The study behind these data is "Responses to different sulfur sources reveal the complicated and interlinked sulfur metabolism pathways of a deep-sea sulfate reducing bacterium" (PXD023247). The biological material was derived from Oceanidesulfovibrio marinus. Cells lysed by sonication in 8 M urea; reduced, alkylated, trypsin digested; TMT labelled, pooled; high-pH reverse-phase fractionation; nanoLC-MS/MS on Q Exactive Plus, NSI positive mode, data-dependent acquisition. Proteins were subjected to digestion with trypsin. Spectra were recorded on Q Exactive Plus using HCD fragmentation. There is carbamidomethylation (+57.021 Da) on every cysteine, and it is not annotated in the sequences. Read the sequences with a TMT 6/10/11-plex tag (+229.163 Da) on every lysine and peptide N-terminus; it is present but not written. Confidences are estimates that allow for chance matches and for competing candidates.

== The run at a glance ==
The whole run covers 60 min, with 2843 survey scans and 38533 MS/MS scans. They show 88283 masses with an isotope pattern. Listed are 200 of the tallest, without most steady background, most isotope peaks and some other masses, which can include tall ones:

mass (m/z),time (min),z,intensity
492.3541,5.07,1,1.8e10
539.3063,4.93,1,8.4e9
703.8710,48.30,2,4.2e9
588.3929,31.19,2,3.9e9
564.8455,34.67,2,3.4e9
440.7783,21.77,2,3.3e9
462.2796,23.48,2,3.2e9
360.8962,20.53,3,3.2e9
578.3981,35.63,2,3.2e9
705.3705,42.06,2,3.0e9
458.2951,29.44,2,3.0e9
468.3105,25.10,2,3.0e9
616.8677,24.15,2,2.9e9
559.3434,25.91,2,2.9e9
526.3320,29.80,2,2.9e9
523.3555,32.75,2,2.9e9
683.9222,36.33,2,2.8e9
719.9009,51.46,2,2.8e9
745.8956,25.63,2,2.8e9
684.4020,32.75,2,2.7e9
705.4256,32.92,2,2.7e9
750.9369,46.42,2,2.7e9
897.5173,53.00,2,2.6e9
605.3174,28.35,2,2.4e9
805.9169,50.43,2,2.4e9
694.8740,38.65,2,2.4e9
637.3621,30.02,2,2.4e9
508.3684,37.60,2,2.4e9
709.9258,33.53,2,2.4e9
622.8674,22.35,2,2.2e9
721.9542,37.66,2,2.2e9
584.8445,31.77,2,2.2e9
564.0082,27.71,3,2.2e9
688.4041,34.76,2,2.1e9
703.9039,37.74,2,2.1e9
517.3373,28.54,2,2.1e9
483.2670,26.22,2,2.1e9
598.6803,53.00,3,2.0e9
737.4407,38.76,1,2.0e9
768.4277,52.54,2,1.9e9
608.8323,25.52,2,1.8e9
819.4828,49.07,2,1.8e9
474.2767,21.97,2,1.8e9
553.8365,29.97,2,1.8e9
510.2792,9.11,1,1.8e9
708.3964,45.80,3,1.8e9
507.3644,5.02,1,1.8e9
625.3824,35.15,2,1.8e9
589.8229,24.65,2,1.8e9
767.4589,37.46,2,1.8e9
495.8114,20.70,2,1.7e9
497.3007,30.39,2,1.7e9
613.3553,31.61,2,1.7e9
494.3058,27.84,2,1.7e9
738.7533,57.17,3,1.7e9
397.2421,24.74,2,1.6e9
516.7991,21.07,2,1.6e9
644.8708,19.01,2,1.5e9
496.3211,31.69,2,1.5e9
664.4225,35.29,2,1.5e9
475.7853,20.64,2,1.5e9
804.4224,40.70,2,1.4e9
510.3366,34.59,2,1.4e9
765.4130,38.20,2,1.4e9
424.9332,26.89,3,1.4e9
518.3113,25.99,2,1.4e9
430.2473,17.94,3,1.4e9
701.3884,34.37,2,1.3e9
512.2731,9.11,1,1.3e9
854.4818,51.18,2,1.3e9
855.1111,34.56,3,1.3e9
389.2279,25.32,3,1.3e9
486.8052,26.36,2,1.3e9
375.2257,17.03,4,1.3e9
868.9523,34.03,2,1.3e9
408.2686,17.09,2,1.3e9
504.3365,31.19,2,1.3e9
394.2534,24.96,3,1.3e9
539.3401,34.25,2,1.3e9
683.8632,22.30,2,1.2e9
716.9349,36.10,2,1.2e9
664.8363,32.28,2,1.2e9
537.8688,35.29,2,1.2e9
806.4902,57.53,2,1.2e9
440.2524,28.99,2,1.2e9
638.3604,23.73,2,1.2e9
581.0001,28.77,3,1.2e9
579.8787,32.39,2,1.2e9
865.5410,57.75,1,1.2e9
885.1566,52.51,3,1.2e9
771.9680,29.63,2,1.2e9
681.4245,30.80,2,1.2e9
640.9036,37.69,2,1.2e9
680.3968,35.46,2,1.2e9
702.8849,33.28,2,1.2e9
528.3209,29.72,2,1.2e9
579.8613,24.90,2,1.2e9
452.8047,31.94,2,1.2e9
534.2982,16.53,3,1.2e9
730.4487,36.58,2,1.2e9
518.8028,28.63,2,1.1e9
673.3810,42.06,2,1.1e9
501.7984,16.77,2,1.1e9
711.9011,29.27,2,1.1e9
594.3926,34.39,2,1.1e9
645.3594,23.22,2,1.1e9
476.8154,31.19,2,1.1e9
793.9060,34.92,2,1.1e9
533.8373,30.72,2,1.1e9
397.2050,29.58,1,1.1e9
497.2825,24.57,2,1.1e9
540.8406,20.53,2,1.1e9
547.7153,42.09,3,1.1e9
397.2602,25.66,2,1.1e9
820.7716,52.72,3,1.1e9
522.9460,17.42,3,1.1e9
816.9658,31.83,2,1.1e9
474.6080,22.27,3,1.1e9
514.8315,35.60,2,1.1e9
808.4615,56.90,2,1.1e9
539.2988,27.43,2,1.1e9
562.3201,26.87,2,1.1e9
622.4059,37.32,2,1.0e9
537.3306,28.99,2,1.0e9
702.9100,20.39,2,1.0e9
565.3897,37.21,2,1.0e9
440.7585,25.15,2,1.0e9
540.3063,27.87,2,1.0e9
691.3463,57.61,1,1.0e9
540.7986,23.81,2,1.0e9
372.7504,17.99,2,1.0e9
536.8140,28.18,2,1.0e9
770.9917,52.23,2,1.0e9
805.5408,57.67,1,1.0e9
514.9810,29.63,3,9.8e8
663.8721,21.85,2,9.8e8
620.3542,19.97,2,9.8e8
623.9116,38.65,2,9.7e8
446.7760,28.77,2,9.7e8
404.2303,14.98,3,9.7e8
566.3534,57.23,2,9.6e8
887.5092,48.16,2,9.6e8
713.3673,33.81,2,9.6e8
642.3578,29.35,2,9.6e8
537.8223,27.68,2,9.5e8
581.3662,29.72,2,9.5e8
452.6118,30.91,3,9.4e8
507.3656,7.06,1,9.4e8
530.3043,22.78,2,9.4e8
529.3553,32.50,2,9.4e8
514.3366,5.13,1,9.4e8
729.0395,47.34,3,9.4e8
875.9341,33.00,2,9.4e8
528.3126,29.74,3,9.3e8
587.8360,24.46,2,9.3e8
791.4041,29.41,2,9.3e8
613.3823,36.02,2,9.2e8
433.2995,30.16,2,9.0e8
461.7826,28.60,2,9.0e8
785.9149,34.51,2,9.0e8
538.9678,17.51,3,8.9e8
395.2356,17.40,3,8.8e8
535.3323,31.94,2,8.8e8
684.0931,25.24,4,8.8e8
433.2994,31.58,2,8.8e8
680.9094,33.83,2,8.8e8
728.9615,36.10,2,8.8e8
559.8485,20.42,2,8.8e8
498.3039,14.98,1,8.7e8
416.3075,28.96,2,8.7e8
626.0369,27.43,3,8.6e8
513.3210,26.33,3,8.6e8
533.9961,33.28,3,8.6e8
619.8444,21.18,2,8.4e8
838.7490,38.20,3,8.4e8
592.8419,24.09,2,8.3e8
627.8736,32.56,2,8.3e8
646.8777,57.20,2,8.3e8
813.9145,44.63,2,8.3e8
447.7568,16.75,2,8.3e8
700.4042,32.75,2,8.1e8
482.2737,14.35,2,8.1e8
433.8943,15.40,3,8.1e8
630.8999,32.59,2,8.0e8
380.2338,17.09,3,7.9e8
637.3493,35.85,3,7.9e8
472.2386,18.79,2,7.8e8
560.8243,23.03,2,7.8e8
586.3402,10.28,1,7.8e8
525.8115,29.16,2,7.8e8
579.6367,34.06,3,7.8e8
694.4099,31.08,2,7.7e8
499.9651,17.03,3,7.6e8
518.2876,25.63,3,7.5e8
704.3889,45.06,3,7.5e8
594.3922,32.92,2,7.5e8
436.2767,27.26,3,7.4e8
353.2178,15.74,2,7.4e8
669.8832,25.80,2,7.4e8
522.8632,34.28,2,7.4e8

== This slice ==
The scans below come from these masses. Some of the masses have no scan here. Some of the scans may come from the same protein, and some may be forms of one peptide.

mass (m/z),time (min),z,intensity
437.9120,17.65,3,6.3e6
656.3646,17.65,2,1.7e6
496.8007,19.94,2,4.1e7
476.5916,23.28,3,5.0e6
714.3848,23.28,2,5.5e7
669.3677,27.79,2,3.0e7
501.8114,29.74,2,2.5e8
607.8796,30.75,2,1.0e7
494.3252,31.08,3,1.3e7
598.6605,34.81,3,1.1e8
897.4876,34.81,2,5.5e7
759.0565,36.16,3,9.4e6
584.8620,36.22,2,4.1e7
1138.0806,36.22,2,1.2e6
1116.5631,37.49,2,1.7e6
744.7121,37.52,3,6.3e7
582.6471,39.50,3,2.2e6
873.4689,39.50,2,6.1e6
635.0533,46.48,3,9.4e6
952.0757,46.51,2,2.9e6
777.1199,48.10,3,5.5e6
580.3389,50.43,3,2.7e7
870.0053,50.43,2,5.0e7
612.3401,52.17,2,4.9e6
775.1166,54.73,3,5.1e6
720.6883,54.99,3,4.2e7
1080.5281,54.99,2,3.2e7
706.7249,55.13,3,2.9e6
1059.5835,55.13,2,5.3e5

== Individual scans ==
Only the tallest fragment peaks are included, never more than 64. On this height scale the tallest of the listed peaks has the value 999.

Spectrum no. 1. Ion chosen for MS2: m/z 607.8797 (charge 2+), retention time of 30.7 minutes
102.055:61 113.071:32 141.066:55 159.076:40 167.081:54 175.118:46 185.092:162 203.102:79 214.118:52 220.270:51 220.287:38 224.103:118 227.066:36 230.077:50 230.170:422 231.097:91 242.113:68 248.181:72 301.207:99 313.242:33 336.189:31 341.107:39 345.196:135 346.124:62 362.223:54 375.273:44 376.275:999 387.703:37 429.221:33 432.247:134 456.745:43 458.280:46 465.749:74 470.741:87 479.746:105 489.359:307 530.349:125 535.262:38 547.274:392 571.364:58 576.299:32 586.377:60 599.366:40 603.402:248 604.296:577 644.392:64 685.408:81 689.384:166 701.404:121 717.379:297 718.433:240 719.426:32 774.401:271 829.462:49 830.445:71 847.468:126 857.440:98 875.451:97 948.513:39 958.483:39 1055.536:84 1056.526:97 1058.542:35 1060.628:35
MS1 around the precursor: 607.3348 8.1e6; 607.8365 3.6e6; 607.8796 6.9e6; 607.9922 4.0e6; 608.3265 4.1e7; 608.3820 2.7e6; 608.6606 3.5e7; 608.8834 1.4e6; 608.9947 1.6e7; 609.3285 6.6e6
Marked peaks: cleaved tag 230.170, b1 345.196, y1 376.275, b2 458.280, y3 530.349, b3 571.364, prec-NH3++ 599.366, y4 644.392, b4 685.408
Possible peptides:
#1 DLLNPGK: 95%
Source protein: FAD-binding protein (E8L03_07500, A0ABX6NEQ8)

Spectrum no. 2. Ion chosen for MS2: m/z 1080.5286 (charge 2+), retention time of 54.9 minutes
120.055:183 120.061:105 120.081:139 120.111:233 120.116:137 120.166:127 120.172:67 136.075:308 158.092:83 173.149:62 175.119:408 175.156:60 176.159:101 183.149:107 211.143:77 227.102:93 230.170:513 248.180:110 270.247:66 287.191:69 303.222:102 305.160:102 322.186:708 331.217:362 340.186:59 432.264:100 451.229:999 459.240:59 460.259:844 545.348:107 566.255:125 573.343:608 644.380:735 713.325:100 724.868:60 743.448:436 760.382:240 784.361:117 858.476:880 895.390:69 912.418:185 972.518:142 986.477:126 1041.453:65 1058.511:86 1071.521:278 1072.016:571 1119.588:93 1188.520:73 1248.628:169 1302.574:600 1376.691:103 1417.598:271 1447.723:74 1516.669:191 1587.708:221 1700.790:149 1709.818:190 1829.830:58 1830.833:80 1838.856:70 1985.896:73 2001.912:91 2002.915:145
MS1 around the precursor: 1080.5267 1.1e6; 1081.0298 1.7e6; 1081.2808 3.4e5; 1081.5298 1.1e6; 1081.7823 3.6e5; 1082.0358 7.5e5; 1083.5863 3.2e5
Marked peaks: imm F 120.081, y1-NH3 158.092, y1 175.119, cleaved tag 230.170, a1 303.222, y2-NH3 305.160, y2 322.186, b1 331.217, a2 432.264, y3 451.229, b2 460.259, a3 545.348, y4 566.255, b3 573.343, b4 644.380, y5 713.325, b5 743.448, y6 784.361, b6 858.476, y7-NH3 895.390, y7 912.418, b7 972.518, y8 1041.453, prec-H2O++ 1071.521, prec-NH3++ 1072.016, b8 1119.588, y9 1188.520, b9 1248.628, y10 1302.574, b10 1376.691, y11 1417.598, b11 1447.723, y12 1516.669, y13 1587.708, y14 1700.790, b13 1709.818, y15 1829.830, y15 13C 1830.833, b14 1838.856
Possible peptides:
#1 TELAVDNFEQAFDEFR: 99%
Source protein: Proline--tRNA ligase (proS, A0A6P1ZGF5)

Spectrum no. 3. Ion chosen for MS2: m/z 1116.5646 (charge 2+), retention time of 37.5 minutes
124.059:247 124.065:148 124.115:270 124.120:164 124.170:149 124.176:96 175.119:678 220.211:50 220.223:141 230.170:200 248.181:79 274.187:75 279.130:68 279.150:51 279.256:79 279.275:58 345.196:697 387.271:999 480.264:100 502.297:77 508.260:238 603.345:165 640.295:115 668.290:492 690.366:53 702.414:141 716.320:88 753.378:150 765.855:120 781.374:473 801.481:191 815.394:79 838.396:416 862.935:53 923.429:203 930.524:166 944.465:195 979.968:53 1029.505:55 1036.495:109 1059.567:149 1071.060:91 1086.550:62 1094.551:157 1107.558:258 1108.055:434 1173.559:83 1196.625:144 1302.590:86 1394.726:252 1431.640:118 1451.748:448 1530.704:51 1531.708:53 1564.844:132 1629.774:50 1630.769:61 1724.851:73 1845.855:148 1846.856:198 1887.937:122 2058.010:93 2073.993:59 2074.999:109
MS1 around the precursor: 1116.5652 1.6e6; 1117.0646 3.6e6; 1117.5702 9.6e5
Marked peaks: y1 175.119, cleaved tag 230.170, y2 274.187, b1 345.196, y3 387.271, a2 480.264, y4 502.297, b2 508.260, y5 603.345, a3 640.295, b3 668.290, y6 702.414, b10++ 716.320, a4 753.378, b11++ 765.855, b4 781.374, y7 801.481, b12++ 815.394, b5 838.396, y15++ 862.935, b14++ 923.429, y8 930.524, y16++ 944.465, b15++ 979.968, b16++ 1029.505, b7 1036.495, y9 1059.567, prec-H2O++ 1107.558, prec-NH3++ 1108.055, b8 1173.559, y10 1196.625, b9 1302.590, y12 1394.726, b10 1431.640, y13 1451.748, b11 1530.704, b11 13C 1531.708, y14 1564.844, b12 1629.774, b12 13C 1630.769, y15 1724.851, b14 1845.855, b14 13C 1846.856, y16 1887.937, b16 2058.010
Possible peptides:
#1 DYCLGPTHEEVVTDLVR: 99%
Source protein: Proline--tRNA ligase (proS, A0A6P1ZGF5)

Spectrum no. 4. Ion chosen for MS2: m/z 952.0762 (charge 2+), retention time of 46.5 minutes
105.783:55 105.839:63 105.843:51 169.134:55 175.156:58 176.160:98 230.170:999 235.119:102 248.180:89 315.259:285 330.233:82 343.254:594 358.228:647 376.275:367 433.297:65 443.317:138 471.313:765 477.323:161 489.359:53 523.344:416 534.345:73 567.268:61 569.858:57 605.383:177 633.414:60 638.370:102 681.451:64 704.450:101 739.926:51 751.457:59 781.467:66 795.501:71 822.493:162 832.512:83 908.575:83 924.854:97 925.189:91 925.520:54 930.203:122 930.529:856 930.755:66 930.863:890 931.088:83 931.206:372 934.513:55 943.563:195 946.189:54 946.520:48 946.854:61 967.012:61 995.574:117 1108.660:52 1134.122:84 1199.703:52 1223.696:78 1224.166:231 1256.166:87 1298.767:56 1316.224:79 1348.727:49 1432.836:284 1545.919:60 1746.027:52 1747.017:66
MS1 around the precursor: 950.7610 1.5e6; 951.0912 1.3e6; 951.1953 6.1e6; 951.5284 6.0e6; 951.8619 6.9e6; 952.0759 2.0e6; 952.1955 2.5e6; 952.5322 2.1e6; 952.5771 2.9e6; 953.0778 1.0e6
Marked peaks: cleaved tag 230.170, a1 330.233, b1 358.228, y1 376.275, a2 443.317, b2 471.313, y2 477.323, y3 605.383, b4 681.451, y4 704.450, y5 832.512, b6 908.575, prec-NH3++ 943.563, y6 995.574, y7 1108.660, b8 1199.703, b9 1298.767, y10 1432.836, y11 1545.919
Possible peptides:
#1 QLPLNLYQVQTK: 99%
Source protein: Proline--tRNA ligase (proS, A0A6P1ZGF5)

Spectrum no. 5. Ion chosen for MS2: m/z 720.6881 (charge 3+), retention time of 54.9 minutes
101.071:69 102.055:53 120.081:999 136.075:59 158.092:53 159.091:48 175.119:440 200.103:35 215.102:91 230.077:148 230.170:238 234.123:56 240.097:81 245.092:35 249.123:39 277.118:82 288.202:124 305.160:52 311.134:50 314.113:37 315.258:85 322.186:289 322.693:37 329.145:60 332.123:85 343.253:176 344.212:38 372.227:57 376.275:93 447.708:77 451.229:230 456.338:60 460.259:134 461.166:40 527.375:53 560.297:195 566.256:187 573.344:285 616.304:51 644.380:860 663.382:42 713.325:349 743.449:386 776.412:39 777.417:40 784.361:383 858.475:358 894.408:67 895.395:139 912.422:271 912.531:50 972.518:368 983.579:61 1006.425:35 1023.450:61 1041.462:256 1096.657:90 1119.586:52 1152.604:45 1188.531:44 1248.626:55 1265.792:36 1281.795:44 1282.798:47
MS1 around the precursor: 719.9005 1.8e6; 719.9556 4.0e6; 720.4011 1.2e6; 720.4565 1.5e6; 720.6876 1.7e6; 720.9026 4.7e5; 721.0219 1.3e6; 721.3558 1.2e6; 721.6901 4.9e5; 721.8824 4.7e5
Same neutral mass as scan 2, at another charge and at about the same time. The peaks in common include scan 2's y2, y3, y4, y5, y6, y7, y8 and y9.
Marked peaks: imm Q 101.071, imm E 102.055, imm F 120.081, y1-NH3 158.092, y1 175.119, int QA 200.103, int VD 215.102, int DN 230.077, cleaved tag 230.170, int FE-CO 249.123, int FE 277.118, y2-NH3 305.160, y2 322.186, int VDN 329.145, y7-H2O++ 447.708, y3 451.229, b2 460.259, y4 566.256, b3 573.344, b4 644.380, y5 713.325, b5 743.449, y6 784.361, b6 858.475, y7-H2O 894.408, y7-NH3 895.395, y7 912.422, b7 972.518, y8-H2O 1023.450, y8 1041.462, b8 1119.586, y9 1188.531, b9 1248.626
Possible peptides:
#1 TELAVDNFEQAFDEFR: 99%
Source protein: Proline--tRNA ligase (proS, A0A6P1ZGF5)

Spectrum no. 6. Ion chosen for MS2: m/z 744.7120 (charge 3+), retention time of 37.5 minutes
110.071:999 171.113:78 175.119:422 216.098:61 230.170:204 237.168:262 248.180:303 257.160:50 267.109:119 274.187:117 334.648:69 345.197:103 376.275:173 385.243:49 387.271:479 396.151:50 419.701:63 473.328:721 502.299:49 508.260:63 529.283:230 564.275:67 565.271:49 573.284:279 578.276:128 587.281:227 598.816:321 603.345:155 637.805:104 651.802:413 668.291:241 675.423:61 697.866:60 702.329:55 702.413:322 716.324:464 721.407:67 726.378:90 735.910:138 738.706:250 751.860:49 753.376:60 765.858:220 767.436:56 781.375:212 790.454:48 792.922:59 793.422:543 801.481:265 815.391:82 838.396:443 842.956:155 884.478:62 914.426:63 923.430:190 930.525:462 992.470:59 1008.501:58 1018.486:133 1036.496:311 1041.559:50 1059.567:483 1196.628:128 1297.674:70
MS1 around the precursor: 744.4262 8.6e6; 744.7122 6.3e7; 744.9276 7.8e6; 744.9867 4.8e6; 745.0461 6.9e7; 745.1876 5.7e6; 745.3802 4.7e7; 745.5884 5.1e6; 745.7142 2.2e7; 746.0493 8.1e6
Same neutral mass as scan 3, in a different charge state and at about the same time. Shared peaks include that scan's y3, y4, y5, y6, y7, y8, y9 and y10.
Marked peaks: imm H 110.071, int LG 171.113, y1 175.119, cleaved tag 230.170, y2-NH3 257.160, int HE 267.109, y2 274.187, b1 345.197, y3 387.271, int HEE 396.151, y4 502.299, b2 508.260, b8-H2O++ 578.276, b8++ 587.281, y10++ 598.816, y5 603.345, b9++ 651.802, b3 668.291, y12++ 697.866, y6 702.413, b10++ 716.324, y13++ 726.378, prec-H2O+++ 738.706, a4 753.376, b11++ 765.858, b4 781.375, y7 801.481, b12++ 815.391, b5 838.396, b14-H2O++ 914.426, b14++ 923.430, y8 930.525, a7 1008.501, b7-H2O 1018.486, b7 1036.496, y9-H2O 1041.559, y9 1059.567, y10 1196.628, y11 1297.674
Possible peptides:
#1 DYCLGPTHEEVVTDLVR: 99%
Source protein: Proline--tRNA ligase (proS, A0A6P1ZGF5)

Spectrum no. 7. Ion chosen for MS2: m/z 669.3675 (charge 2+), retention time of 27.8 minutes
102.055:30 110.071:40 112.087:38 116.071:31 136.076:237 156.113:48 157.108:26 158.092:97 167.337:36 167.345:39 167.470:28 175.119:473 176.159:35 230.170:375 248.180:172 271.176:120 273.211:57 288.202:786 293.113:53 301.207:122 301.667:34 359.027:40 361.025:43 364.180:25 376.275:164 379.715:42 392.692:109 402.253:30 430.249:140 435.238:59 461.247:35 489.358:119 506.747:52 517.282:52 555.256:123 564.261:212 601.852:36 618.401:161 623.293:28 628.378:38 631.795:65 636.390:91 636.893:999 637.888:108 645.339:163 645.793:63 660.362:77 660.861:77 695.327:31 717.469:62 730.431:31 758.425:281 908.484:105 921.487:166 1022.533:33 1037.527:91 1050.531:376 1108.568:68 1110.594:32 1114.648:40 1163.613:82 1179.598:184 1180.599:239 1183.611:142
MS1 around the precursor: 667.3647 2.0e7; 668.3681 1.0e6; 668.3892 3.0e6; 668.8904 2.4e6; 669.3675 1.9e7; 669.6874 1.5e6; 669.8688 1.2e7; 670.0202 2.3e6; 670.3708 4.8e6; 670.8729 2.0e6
Marked peaks: imm E 102.055, imm R-NH3 112.087, imm Y 136.076, y1-H2O 157.108, y1-NH3 158.092, y1 175.119, cleaved tag 230.170, y2-NH3 271.176, a1 273.211, y2 288.202, int YE 293.113, b1 301.207, a2 402.253, b2 430.249, b3 517.282, b4 645.339, prec-H2O++ 660.362, prec-H2O++ 13C 660.861, a5 730.431, b5 758.425, y7 908.484, b6 921.487, a7 1022.533, y8 1037.527, b7 1050.531, b8 1163.613
Possible peptides:
#1 AESQLYELR: 99%
Source protein: ABC transporter ATP-binding protein (DQK91_20265, A0A6P1ZD68)

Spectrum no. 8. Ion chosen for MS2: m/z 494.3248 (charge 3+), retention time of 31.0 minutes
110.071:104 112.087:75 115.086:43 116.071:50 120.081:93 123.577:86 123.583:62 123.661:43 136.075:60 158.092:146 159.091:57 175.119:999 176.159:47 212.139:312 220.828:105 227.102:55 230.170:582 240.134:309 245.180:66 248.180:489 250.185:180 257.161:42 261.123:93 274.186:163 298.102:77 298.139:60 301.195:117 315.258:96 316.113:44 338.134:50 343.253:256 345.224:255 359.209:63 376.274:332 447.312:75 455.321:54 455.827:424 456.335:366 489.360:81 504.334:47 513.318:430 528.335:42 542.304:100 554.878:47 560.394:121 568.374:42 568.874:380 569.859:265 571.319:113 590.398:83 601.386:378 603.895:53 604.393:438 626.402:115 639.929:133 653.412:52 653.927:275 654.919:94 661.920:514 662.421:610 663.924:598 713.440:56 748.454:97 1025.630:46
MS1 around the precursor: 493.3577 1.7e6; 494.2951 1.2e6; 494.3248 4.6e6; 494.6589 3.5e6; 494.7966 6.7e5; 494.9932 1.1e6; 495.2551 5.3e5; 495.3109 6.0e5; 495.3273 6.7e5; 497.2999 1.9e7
Marked peaks: imm R-NH3 112.087, y1-NH3 158.092, y1 175.119, int PE 227.102, cleaved tag 230.170, y2-NH3 257.161, y2 274.186, int PEA 298.139, a1 315.258, b1 343.253, y3 345.224, b4-NH3++ 447.312, b4++ 455.827, b2 456.335, y7++ 513.318, b6++ 568.874, y8++ 569.859, y5 571.319, b7++ 604.393, b8++ 653.927, y7 1025.630
Possible peptides:
#1 LLPKPEAVR: 99%
Source protein: FAD-binding protein (E8L03_07500, A0ABX6NEQ8)

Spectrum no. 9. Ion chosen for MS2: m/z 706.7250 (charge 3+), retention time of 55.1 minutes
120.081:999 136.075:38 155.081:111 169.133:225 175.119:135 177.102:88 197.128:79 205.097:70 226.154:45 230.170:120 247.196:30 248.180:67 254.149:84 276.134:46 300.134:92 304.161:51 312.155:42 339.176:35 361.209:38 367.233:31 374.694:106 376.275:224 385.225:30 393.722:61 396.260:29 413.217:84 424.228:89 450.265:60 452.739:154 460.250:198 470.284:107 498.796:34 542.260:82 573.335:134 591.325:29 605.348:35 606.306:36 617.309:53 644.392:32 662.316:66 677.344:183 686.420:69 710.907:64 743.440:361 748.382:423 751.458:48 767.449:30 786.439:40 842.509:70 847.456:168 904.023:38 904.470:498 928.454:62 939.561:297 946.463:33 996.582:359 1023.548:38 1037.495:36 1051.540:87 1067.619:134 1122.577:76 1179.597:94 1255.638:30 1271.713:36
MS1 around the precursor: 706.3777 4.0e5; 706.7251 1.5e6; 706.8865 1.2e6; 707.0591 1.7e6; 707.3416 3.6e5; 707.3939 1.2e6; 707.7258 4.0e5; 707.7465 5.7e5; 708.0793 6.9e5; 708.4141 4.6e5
Marked peaks: imm F 120.081, int GP 155.081, int PV-CO 169.133, y1 175.119, int GF-CO 177.102, int PV 197.128, int GF 205.097, cleaved tag 230.170, int GPV 254.149, int GFA 276.134, y2 304.161, int PVGL 367.233, y4 460.250, y9++ 470.284, y10++ 498.796, y5 573.335, b3 606.306, b4 677.344, y6 686.420, y7 743.440, b5 748.382, y8 842.509, b6 847.456, b7 904.470, y9 939.561, y10 996.582, a8 1023.548, b8 1051.540, y11 1067.619, b9 1122.577, b10 1179.597, y13 1271.713
Possible peptides:
#1 W(+31.99)TGAAVGFAGPVGLLGVER: 85%
Source protein: Proline--tRNA ligase (proS, A0A6P1ZGF5)

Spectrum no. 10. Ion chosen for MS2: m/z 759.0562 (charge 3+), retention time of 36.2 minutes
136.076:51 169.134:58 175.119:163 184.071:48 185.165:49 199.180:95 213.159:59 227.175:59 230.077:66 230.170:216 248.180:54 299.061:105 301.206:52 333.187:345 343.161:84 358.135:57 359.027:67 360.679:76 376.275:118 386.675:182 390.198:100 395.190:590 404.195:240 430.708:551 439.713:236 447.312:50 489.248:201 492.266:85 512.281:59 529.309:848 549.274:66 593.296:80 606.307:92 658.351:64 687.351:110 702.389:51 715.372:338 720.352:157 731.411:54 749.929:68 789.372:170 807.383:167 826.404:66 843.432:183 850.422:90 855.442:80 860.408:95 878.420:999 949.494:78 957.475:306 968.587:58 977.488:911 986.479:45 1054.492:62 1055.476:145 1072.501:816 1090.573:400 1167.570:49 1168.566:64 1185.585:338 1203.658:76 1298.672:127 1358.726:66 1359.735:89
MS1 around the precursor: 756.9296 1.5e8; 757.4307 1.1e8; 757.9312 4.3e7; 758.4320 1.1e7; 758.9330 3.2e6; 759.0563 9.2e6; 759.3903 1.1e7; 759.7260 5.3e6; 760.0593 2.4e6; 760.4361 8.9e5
Marked peaks: y1 175.119, int VL-CO 185.165, int LL-CO 199.180, int VL 213.159, int LL 227.175, int DN 230.077, cleaved tag 230.170, y3 333.187, int LN(+0.98)N 343.161, int N(+0.98)NQ 358.135, b2 492.266, y5-NH3 512.281, y5 529.309, y11++ 593.296, b3 606.307, y6 658.351, y7 715.372, b4 720.352, b5-H2O 789.372, b5 807.383, y8-NH3 826.404, y8 843.432, a6 850.422, b6-H2O 860.408, b6 878.420, a7 949.494, y9 957.475, b7 977.488, y10-H2O 1054.492, y10-NH3 1055.476, y10 1072.501, b8 1090.573, y11-H2O 1167.570, y11-NH3 1168.566, y11 1185.585, b9 1203.658, y12 1298.672
Possible peptides:
#1 FDNNSAVLLN(+0.98)NQGEPVGTR: 90%
#2 FDNNSAVLLNN(+0.98)QGEPVGTR: 5%
The fragments leave the site open.
Source protein: Large ribosomal subunit protein uL14 (rplN, A0A6P1ZDW1)

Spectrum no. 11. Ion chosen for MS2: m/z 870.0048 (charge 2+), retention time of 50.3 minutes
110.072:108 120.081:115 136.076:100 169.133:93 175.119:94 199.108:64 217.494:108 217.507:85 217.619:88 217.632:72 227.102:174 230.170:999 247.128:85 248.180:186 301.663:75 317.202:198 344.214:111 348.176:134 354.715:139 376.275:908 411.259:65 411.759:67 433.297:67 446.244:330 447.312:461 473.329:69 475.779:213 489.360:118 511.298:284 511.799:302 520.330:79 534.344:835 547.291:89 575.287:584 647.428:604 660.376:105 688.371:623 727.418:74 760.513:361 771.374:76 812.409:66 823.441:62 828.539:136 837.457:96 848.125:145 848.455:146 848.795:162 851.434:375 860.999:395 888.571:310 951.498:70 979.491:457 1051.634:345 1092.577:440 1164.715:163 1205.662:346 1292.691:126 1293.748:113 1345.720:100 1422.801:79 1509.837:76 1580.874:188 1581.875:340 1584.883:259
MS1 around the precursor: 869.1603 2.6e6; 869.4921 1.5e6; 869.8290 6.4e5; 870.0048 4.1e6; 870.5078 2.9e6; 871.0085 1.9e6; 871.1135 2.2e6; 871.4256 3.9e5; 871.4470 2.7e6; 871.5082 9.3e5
Marked peaks: imm Y 136.076, cleaved tag 230.170, b1 317.202, y1 376.275, b2 446.244, y2 447.312, y3 534.344, a3 547.291, b3 575.287, y4 647.428, a4 660.376, b4 688.371, y5 760.513, a5 823.441, b5 851.434, prec-H2O++ 860.999, y6 888.571, a6 951.498, b6 979.491, y7 1051.634, b7 1092.577, y8 1164.715, b8 1205.662, b9 1292.691, b10-H2O 1345.720, y10 1422.801
Possible peptides:
#1 SEELYQLLSAK: 99%
Source protein: Proline--tRNA ligase (proS, A0A6P1ZGF5)

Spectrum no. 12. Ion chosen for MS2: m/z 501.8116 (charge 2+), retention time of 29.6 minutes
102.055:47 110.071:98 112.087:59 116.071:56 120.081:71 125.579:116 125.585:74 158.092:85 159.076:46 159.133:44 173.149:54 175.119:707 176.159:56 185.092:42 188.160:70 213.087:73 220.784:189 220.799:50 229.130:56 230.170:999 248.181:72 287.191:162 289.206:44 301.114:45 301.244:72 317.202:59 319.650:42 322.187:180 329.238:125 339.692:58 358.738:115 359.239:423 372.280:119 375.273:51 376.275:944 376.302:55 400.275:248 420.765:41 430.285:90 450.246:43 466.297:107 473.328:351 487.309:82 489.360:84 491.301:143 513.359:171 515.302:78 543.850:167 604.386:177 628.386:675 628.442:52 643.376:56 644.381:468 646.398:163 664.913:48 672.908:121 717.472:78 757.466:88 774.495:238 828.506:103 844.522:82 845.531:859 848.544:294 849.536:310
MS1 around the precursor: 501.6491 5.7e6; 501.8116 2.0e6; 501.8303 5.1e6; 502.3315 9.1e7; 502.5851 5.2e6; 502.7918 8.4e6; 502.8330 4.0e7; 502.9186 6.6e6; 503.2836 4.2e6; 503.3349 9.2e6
Marked peaks: -
Possible peptides: none found

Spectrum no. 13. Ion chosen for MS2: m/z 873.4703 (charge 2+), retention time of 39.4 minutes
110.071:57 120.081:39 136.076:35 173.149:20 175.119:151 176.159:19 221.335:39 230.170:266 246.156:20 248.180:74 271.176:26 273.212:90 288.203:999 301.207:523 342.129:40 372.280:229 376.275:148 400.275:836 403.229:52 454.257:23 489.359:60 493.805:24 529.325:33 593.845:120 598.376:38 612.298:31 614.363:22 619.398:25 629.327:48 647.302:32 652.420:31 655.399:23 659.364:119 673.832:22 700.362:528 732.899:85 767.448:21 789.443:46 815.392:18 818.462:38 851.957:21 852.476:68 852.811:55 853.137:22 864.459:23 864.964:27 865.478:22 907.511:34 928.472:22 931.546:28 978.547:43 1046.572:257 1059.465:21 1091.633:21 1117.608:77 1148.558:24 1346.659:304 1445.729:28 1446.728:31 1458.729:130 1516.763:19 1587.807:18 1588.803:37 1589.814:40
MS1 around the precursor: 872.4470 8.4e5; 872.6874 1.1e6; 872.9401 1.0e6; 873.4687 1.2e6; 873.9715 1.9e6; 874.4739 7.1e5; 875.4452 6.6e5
Marked peaks: imm Y 136.076, y1 175.119, cleaved tag 230.170, y2-NH3 271.176, a1 273.212, y2 288.203, b1 301.207, int PED 342.129, a2 372.280, b2 400.275, y3 403.229, b4 598.376, y5-NH3 612.298, y5 629.327, int PTGYLD 647.302, b5 655.399, y12++ 673.832, y6 700.362, y7 815.392, b6 818.462, prec-H2O++ 864.459, prec-H2O++ 13C 864.964, y8 928.472, b7 931.546, b8 1046.572, b9 1117.608, y10 1148.558, y12 1346.659, y13 1445.729, y13 13C 1446.728, b12 1458.729
Possible peptides:
#1 AVPTGYLDAPEDLR: 99%
Source protein: FAD-binding protein (E8L03_07500, A0ABX6NEQ8)

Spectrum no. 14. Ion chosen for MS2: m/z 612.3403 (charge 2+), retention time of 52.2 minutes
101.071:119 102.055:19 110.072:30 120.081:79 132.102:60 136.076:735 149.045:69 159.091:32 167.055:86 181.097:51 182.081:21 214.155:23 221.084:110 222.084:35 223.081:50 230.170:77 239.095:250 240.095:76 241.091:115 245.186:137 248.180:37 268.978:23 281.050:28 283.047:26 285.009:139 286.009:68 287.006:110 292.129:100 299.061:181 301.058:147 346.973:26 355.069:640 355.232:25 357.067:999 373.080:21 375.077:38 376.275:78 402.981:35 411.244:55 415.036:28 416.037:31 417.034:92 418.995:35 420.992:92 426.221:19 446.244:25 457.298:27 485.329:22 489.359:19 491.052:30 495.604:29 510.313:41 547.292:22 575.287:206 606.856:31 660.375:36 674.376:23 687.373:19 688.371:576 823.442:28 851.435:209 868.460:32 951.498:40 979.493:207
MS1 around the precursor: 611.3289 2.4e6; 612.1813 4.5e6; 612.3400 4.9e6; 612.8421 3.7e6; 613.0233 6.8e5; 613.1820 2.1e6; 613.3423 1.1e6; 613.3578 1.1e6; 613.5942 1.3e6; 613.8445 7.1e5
Against scan 11, the neutral mass is about 515.33 Da lighter. Recurring here: that scan's b2, b3, b4, b5 and b6. Shifted by that mass: scan 11's y4 to 132.102 (y1 here), y5 to 245.186 (y2 here).
Marked peaks: imm Q 101.071, imm E 102.055, y1 132.102, imm Y 136.076, cleaved tag 230.170, y2 245.186, y3-H2O 355.232, b2 446.244, a3 547.292, b3 575.287, a4 660.375, b4 688.371, a5 823.442, b5 851.435, a6 951.498, b6 979.493
Possible peptides:
#1 SEELYQLL: 99%
Source protein: Proline--tRNA ligase (proS, A0A6P1ZGF5)

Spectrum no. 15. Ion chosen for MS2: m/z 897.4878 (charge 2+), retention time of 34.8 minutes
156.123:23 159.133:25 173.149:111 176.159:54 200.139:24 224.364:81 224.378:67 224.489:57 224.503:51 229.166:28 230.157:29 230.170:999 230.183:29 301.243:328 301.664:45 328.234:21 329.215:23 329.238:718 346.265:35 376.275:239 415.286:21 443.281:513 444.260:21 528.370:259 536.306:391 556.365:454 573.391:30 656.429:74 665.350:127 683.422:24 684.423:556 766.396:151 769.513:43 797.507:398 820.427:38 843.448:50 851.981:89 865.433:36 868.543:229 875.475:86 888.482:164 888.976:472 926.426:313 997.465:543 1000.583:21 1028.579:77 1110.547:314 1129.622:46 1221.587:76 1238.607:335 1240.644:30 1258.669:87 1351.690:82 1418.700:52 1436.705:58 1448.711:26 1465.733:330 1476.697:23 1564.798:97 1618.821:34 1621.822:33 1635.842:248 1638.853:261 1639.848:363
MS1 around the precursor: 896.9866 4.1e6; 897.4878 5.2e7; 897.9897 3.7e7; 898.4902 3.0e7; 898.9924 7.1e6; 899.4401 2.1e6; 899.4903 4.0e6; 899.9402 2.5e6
Marked peaks: cleaved tag 230.170, a1 301.243, b1 329.238, y1 376.275, a2 415.286, b2 443.281, a3 528.370, y2 536.306, b3 556.365, a4 656.429, y3 665.350, b4 684.423, y4 766.396, a5 769.513, b5 797.507, b6 868.543, prec-H2O++ 888.482, prec-NH3++ 888.976, y5 926.426, y6 997.465, a7 1000.583, b7 1028.579, y7 1110.547, b8 1129.622, y8-NH3 1221.587, y8 1238.607, b9-H2O 1240.644, b9 1258.669, y9 1351.690, b10 1418.700, y10-NH3 1448.711, y10 1465.733
Possible peptides:
#1 VNIQLACTECK: 99%
Source protein: Large ribosomal subunit protein bL33 (rpmG, A0A6P1ZL04)

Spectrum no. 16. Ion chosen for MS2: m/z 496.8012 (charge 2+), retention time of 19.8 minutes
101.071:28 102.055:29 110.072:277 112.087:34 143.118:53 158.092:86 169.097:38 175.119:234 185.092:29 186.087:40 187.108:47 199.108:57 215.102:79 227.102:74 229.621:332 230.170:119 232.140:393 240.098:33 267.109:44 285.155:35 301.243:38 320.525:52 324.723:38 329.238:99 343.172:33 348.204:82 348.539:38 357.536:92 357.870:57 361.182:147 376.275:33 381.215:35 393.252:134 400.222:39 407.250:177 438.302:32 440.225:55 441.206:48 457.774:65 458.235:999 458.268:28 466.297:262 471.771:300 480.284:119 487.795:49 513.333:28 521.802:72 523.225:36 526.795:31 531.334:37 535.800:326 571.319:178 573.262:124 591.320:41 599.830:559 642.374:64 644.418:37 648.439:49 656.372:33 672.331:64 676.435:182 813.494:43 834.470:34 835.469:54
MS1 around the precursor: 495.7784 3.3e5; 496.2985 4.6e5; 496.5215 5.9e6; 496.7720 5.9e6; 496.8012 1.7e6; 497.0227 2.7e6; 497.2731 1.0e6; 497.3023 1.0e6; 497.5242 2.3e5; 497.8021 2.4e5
Marked peaks: imm R-NH3 112.087, y1-NH3 158.092, y1 175.119, cleaved tag 230.170, prec-H2O++ 487.795, b3-H2O 513.333, b3 531.334, b4 644.418
Possible peptides:
#1 STLLSSR: 25%
Source protein: Vitamin K epoxide reductase family protein (E8L03_14735, A0ABX6NK79), if the peptide is right
Further peaks fit a co-eluting peptide: VHPLHEQAGIVDPEGR/4 at m/z 496.52, with y2 232.140, y3 361.182, y4 458.235, b2 466.297, y5 573.262, y6 672.331, b4 676.435, b5 813.494

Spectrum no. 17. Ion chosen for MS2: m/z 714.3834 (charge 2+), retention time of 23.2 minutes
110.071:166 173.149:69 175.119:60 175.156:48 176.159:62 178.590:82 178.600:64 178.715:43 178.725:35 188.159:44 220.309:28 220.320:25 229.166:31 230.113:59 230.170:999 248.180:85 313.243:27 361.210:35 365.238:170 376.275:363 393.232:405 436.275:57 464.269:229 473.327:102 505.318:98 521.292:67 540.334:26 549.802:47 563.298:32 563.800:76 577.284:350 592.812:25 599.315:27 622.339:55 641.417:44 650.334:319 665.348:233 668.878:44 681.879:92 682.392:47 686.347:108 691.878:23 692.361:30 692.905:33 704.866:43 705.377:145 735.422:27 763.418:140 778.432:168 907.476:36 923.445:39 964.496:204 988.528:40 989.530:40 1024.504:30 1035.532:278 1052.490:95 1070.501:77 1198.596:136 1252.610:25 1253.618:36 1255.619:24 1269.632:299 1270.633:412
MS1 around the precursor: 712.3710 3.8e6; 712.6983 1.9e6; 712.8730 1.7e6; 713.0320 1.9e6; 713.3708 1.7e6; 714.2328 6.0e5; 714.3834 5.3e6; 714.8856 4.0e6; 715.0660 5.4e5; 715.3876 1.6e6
Marked peaks: cleaved tag 230.170, a1 365.238, y1 376.275, b1 393.232, a2 436.275, b2 464.269, y2 505.318, b3 521.292, a4 622.339, b4 650.334, y3 665.348, prec-H2O++ 705.377, a5 735.422, b5 763.418, y4 778.432, y5 907.476, b6 923.445, y6 964.496, y7 1035.532, b7 1052.490
Possible peptides:
#1 YAGEICEK: 99%
Source protein: Proline--tRNA ligase (proS, A0A6P1ZGF5)

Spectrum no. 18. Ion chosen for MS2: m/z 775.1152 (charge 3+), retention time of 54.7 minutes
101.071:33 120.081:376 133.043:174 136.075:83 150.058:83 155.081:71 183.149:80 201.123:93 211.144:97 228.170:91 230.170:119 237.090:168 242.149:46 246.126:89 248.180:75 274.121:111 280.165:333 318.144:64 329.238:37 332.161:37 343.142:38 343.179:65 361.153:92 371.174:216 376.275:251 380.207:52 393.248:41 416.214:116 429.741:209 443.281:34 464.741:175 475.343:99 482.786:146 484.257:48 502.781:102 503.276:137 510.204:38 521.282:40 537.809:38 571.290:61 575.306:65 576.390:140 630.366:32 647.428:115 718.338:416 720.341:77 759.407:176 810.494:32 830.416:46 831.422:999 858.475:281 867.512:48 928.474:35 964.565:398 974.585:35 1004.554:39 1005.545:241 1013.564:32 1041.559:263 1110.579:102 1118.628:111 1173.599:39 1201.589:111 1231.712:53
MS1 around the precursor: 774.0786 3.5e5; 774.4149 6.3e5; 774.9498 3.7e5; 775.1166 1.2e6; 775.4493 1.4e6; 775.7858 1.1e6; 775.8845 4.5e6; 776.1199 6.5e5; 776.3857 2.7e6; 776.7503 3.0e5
Marked peaks: imm Q 101.071, imm F 120.081, imm Y 136.075, cleaved tag 230.170, int PGY 318.144, y1 376.275, y2 475.343, y7++ 482.786, y8-H2O++ 537.809, y3 576.390, b4 630.366, y4 647.428, b5 759.407, y5 810.494, b6 858.475, y6 867.512, y7 964.565, b7 1005.545, b8 1118.628, b9 1231.712
Possible peptides:
#1 ATVEEVFLLQPGYATVK: 99%
Source protein: NUDIX domain-containing protein (E8L03_02110, A0ABX6NCJ7)

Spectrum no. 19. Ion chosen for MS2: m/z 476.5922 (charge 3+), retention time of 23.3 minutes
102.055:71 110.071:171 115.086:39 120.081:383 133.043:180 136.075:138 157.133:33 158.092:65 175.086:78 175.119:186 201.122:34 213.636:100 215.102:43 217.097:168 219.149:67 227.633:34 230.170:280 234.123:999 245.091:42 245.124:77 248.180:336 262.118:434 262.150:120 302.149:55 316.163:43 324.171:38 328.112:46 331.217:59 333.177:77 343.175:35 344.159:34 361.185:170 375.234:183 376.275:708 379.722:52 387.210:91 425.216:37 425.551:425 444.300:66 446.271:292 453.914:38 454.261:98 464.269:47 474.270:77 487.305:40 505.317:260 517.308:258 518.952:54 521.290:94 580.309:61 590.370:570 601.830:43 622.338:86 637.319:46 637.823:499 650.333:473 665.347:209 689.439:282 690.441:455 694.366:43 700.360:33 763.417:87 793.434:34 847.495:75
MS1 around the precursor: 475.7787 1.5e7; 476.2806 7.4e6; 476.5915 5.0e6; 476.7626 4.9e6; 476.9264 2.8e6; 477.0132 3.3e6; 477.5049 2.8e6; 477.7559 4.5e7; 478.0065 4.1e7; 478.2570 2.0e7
Same neutral mass as scan 17, at another charge and at about the same time. The peaks in common include that scan's b2, b3, b4, b5, y1, y2 and y3.
Marked peaks: imm E 102.055, imm C(cam) 133.043, imm Y 136.075, cleaved tag 230.170, y3-H2O++ 324.171, y3++ 333.177, y1 376.275, b2 464.269, y2-H2O 487.305, y2 505.317, b3 521.290, a4 622.338, b4 650.333, y3 665.347, b5 763.417
Possible peptides:
#1 YAGEICEK: 99%
Source protein: Proline--tRNA ligase (proS, A0A6P1ZGF5)

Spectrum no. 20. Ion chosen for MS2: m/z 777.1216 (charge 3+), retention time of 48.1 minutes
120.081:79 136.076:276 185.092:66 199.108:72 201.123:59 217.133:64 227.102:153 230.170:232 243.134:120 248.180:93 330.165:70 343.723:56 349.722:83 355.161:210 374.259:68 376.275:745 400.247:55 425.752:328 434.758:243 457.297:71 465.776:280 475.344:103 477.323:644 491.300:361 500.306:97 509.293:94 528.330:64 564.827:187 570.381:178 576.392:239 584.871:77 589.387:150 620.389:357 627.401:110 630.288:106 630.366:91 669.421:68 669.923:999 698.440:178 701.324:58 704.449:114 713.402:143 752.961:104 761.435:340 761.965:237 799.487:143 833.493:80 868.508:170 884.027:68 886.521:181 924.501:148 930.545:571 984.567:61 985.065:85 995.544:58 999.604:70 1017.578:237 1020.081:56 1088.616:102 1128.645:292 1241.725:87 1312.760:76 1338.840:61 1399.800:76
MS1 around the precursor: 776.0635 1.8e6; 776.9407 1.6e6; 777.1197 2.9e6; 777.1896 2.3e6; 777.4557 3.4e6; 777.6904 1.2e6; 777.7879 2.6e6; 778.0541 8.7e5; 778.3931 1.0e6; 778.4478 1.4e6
Marked peaks: int SP 185.092, int PE-CO 199.108, int SL 201.123, int PE 227.102, cleaved tag 230.170, int LE 243.134, int SLE 330.165, y4-H2O++ 343.723, int PEQ 355.161, y1 376.275, b2 457.297, y6++ 465.776, y2 477.323, y7++ 509.293, b3 570.381, y3 576.392, b4 627.401, b5 698.440, y4 704.449, b6 799.487, y5 833.493, b7-H2O 868.508, b7 886.521, y6 930.545, y17-H2O++ 984.567, y17-NH3++ 985.065, b8 999.604, y7 1017.578, y8 1088.616, b9 1128.645, b10 1241.725, b11 1312.760, b12 1399.800
Possible peptides:
#1 NLIGATSLELASPEQVTK: 99%
Source protein: Proline--tRNA ligase (proS, A0A6P1ZGF5)

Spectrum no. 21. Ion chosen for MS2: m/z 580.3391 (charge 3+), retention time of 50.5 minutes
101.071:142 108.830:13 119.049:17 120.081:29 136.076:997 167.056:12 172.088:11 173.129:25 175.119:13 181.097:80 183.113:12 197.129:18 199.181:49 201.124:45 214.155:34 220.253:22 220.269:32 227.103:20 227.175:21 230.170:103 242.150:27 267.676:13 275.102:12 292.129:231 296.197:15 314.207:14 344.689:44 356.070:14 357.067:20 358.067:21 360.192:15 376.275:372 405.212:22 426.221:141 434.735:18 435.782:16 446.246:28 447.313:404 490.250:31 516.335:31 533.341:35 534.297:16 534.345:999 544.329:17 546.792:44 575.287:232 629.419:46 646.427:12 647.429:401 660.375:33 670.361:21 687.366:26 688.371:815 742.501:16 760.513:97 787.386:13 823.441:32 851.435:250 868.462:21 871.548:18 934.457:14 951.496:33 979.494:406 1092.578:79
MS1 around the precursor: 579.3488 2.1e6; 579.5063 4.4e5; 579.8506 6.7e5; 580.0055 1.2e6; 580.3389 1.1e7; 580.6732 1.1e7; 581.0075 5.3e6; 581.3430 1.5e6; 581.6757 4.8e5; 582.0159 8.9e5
The same neutral mass as scan 11, in a different charge state and at about the same time. Recurring here: scan 11's b5, b6, b7, y1, y2, y3, y4 and y5.
Marked peaks: imm Q 101.071, imm Y 136.076, int LS-CO 173.129, int LS-H2O 183.113, int LL-CO 199.181, int LS 201.124, int QL-CO 214.155, int LL 227.175, cleaved tag 230.170, int QL 242.150, y3++ 267.676, int YQ 292.129, int LLS-H2O 296.197, int LLS 314.207, y1 376.275, int LYQ 405.212, y6-H2O++ 435.782, b2 446.246, y2 447.313, y3-H2O 516.335, y3 534.345, b3 575.287, y4-H2O 629.419, y4 647.429, a4 660.375, b4-H2O 670.361, b4 688.371, y5-H2O 742.501, y5 760.513, a5 823.441, b5 851.435, y6-NH3 871.548, a6 951.496, b6 979.494, b7 1092.578
Possible peptides:
#1 SEELYQLLSAK: 99%
Source protein: Proline--tRNA ligase (proS, A0A6P1ZGF5)

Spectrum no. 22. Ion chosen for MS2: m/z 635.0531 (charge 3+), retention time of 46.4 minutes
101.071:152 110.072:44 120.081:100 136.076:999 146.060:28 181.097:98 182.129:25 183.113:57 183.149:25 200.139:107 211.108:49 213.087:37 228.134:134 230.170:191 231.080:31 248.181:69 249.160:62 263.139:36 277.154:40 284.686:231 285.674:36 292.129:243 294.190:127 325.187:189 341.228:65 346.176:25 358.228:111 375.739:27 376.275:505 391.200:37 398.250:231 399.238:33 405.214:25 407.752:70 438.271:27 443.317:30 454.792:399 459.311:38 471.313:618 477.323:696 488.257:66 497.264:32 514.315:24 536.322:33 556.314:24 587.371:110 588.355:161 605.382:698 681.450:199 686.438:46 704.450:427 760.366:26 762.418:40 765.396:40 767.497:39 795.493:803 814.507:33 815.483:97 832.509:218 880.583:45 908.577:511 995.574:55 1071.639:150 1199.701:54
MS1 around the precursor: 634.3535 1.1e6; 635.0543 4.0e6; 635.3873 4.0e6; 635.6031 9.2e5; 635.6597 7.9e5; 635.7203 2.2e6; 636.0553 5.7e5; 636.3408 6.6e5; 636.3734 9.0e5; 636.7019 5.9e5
Same neutral mass as scan 4, in a different charge state and at about the same time. Recurring here: that scan's b6, b8, y1, y2, y3, y4, y5 and y6.
Marked peaks: imm Q 101.071, imm Y 136.076, int LN-CO 200.139, int LN 228.134, cleaved tag 230.170, int LY-CO 249.160, int LY 277.154, int YQ 292.129, y3-H2O++ 294.190, int PLN 325.187, b1 358.228, y1 376.275, int NLY 391.200, int LYQ 405.214, y5-H2O++ 407.752, int LPLN 438.271, a2 443.317, y2-H2O 459.311, b2 471.313, y2 477.323, y3-H2O 587.371, y3-NH3 588.355, y3 605.382, b4 681.450, y4-H2O 686.438, y4 704.450, a5 767.497, b5 795.493, y5-NH3 815.483, y5 832.509, a6 880.583, b6 908.577, y6 995.574, b7 1071.639, b8 1199.701
Possible peptides:
#1 QLPLNLYQVQTK: 99%
Source protein: Proline--tRNA ligase (proS, A0A6P1ZGF5)

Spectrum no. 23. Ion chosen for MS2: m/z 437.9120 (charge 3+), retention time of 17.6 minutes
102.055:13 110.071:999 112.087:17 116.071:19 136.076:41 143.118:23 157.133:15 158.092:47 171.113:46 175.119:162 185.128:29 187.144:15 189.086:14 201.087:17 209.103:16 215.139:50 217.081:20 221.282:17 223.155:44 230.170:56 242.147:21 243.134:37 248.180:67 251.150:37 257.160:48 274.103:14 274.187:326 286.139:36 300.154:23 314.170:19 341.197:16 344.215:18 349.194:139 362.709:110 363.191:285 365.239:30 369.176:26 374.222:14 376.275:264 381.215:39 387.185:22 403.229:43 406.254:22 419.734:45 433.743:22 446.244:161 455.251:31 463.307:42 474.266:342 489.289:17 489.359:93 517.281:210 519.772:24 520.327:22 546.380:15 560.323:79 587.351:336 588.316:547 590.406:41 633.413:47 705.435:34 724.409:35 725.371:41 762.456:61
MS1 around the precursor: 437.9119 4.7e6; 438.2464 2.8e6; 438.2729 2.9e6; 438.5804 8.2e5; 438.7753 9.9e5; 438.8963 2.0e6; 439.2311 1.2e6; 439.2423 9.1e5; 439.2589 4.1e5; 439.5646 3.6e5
Marked peaks: imm E 102.055, imm H 110.071, imm R-NH3 112.087, int LA-CO 157.133, y1-NH3 158.092, y1 175.119, int LA 185.128, int AE 201.087, int AH 209.103, int HL-CO 223.155, cleaved tag 230.170, int HL 251.150, y2-NH3 257.160, y2 274.187, int AEV 300.154, int LAE 314.170, y6++ 362.709, b5++ 363.191, y3 403.229, b6++ 419.734, y8++ 433.743, b2 446.244, b7++ 455.251, y4 474.266, a3 489.289, b3 517.281, b8++ 519.772, a4 560.323, y5 587.351, b4 588.316, y6 724.409, b5 725.371
Possible peptides:
#1 TN(+0.98)AAHLAEVR: 98%
Source protein: NUDIX domain-containing protein (E8L03_02110, A0ABX6NCJ7)

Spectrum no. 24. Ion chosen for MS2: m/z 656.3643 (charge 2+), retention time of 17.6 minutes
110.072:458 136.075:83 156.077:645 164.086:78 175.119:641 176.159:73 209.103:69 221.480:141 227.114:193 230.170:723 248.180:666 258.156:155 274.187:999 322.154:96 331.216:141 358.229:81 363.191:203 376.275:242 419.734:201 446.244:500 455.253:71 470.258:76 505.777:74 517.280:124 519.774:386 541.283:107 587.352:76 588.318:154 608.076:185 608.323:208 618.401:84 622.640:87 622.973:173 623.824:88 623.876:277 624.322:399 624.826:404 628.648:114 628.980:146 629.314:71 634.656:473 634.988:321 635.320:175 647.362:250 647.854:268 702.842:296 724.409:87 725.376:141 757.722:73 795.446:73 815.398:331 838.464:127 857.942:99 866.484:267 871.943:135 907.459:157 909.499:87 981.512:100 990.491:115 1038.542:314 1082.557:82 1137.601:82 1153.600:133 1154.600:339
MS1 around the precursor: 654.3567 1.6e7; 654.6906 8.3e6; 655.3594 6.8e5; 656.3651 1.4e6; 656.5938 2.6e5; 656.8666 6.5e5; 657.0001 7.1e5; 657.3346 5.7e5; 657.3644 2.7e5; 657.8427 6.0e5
Same neutral mass as scan 23, in a different charge state and at about the same time. The peaks in common include that scan's b5++, b6++, b7++, b8++, y1, y2, y5 and y6.
Marked peaks: imm H 110.072, y1 175.119, int AH 209.103, cleaved tag 230.170, y2 274.187, b1 331.216, b5++ 363.191, b6++ 419.734, b2 446.244, b7++ 455.253, b3 517.280, b8++ 519.774, y5 587.352, b4 588.318, prec-H2O++ 647.362, prec-NH3++ 647.854, y6 724.409, b5 725.376, y7 795.446, b6 838.464, y8 866.484, b7 909.499, y9 981.512, b8 1038.542, b9 1137.601
Possible peptides:
#1 TN(+0.98)AAHLAEVR: 99%
Source protein: NUDIX domain-containing protein (E8L03_02110, A0ABX6NCJ7)

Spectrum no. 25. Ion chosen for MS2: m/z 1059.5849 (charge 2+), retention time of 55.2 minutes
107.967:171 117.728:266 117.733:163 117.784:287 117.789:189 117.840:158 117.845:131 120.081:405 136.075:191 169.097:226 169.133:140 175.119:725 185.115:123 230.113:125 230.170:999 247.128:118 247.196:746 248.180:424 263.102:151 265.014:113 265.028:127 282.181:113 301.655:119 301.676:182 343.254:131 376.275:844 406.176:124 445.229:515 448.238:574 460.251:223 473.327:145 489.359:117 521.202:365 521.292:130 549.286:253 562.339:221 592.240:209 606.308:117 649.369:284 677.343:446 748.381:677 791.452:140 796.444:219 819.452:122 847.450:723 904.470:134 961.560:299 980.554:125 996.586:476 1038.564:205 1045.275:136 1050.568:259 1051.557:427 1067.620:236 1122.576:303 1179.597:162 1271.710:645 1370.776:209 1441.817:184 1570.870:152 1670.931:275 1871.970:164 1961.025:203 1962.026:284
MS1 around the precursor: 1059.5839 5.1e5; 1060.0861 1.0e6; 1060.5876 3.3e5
Same neutral mass as scan 9, at another charge and at about the same time. The peaks in common include that scan's b7, b9, b10, y1, y4, y10, y11 and y13.
Marked peaks: imm F 120.081, y1 175.119, int TGA 230.113, cleaved tag 230.170, b1 448.238, y4 460.251, a2 521.292, b2 549.286, b3 606.308, b4 677.343, b5 748.381, a6 819.452, b6 847.450, b7 904.470, y10 996.586, prec-H2O++ 1050.568, y11 1067.620, b9 1122.576, b10 1179.597, y13 1271.710, y14 1370.776, y15 1441.817, y18 1670.931
Possible peptides:
#1 W(+31.99)TGAAVGFAGPVGLLGVER: 90%
Source protein: Proline--tRNA ligase (proS, A0A6P1ZGF5)

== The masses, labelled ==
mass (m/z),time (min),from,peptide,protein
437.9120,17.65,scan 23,TN(+0.98)AAHLAEVR,NUDIX domain-containing protein (A0ABX6NCJ7)
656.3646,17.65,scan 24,TN(+0.98)AAHLAEVR,NUDIX domain-containing protein (A0ABX6NCJ7)
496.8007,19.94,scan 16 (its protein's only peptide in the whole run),STLLSSR (only a guess),"Vitamin K epoxide reductase family protein (A0ABX6NK79), if the peptide is right (rests on one peptide)"
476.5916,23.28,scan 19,YAGEICEK,proS
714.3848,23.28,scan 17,YAGEICEK,proS
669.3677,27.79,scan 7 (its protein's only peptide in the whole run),AESQLYELR,ABC transporter ATP-binding protein (A0A6P1ZD68) (rests on one peptide)
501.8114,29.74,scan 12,unknown,-
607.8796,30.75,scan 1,DLLNPGK,FAD-binding protein (A0ABX6NEQ8)
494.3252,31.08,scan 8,LLPKPEAVR,FAD-binding protein (A0ABX6NEQ8)
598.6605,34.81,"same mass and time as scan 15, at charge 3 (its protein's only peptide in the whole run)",VNIQLACTECK,rpmG (rests on one peptide)
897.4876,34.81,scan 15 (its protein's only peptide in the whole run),VNIQLACTECK,rpmG (rests on one peptide)
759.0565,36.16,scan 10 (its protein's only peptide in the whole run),FDNNSAVLLN(+0.98)NQGEPVGTR (site uncertain),rplN (rests on one peptide)
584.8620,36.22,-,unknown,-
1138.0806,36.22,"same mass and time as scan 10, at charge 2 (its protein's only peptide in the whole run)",FDNNSAVLLN(+0.98)NQGEPVGTR (site uncertain),rplN (rests on one peptide)
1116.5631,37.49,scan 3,DYCLGPTHEEVVTDLVR,proS
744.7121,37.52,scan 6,DYCLGPTHEEVVTDLVR,proS
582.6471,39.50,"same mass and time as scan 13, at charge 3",AVPTGYLDAPEDLR,FAD-binding protein (A0ABX6NEQ8)
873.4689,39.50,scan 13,AVPTGYLDAPEDLR,FAD-binding protein (A0ABX6NEQ8)
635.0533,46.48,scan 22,QLPLNLYQVQTK,proS
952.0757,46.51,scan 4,QLPLNLYQVQTK,proS
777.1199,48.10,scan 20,NLIGATSLELASPEQVTK,proS
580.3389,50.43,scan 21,SEELYQLLSAK,proS
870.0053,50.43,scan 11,SEELYQLLSAK,proS
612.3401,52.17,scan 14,SEELYQLL,proS
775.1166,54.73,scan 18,ATVEEVFLLQPGYATVK,NUDIX domain-containing protein (A0ABX6NCJ7)
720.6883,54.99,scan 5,TELAVDNFEQAFDEFR,proS
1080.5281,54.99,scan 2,TELAVDNFEQAFDEFR,proS
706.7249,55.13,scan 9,W(+31.99)TGAAVGFAGPVGLLGVER,proS
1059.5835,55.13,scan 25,W(+31.99)TGAAVGFAGPVGLLGVER,proS

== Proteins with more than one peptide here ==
- Scans 1, 8 and 13: 3 peptides of FAD-binding protein (E8L03_07500, A0ABX6NEQ8). These scans cover residues 14-27, 211-219 and 448-454 of its 463 residues.
- Scans 2, 3, 4, 5, 6, 9, 11, 14, 17, 19, 20, 21, 22 and 25: 8 peptides of Proline--tRNA ligase (proS, A0A6P1ZGF5). These scans cover residues 103-119, 127-138, 240-247, 308-344, 490-500 and 552-567 of its 576 residues.
- Scans 18, 23 and 24: 2 peptides of NUDIX domain-containing protein (E8L03_02110, A0ABX6NCJ7). These scans cover residues 60-76 and 191-200 of its 213 residues.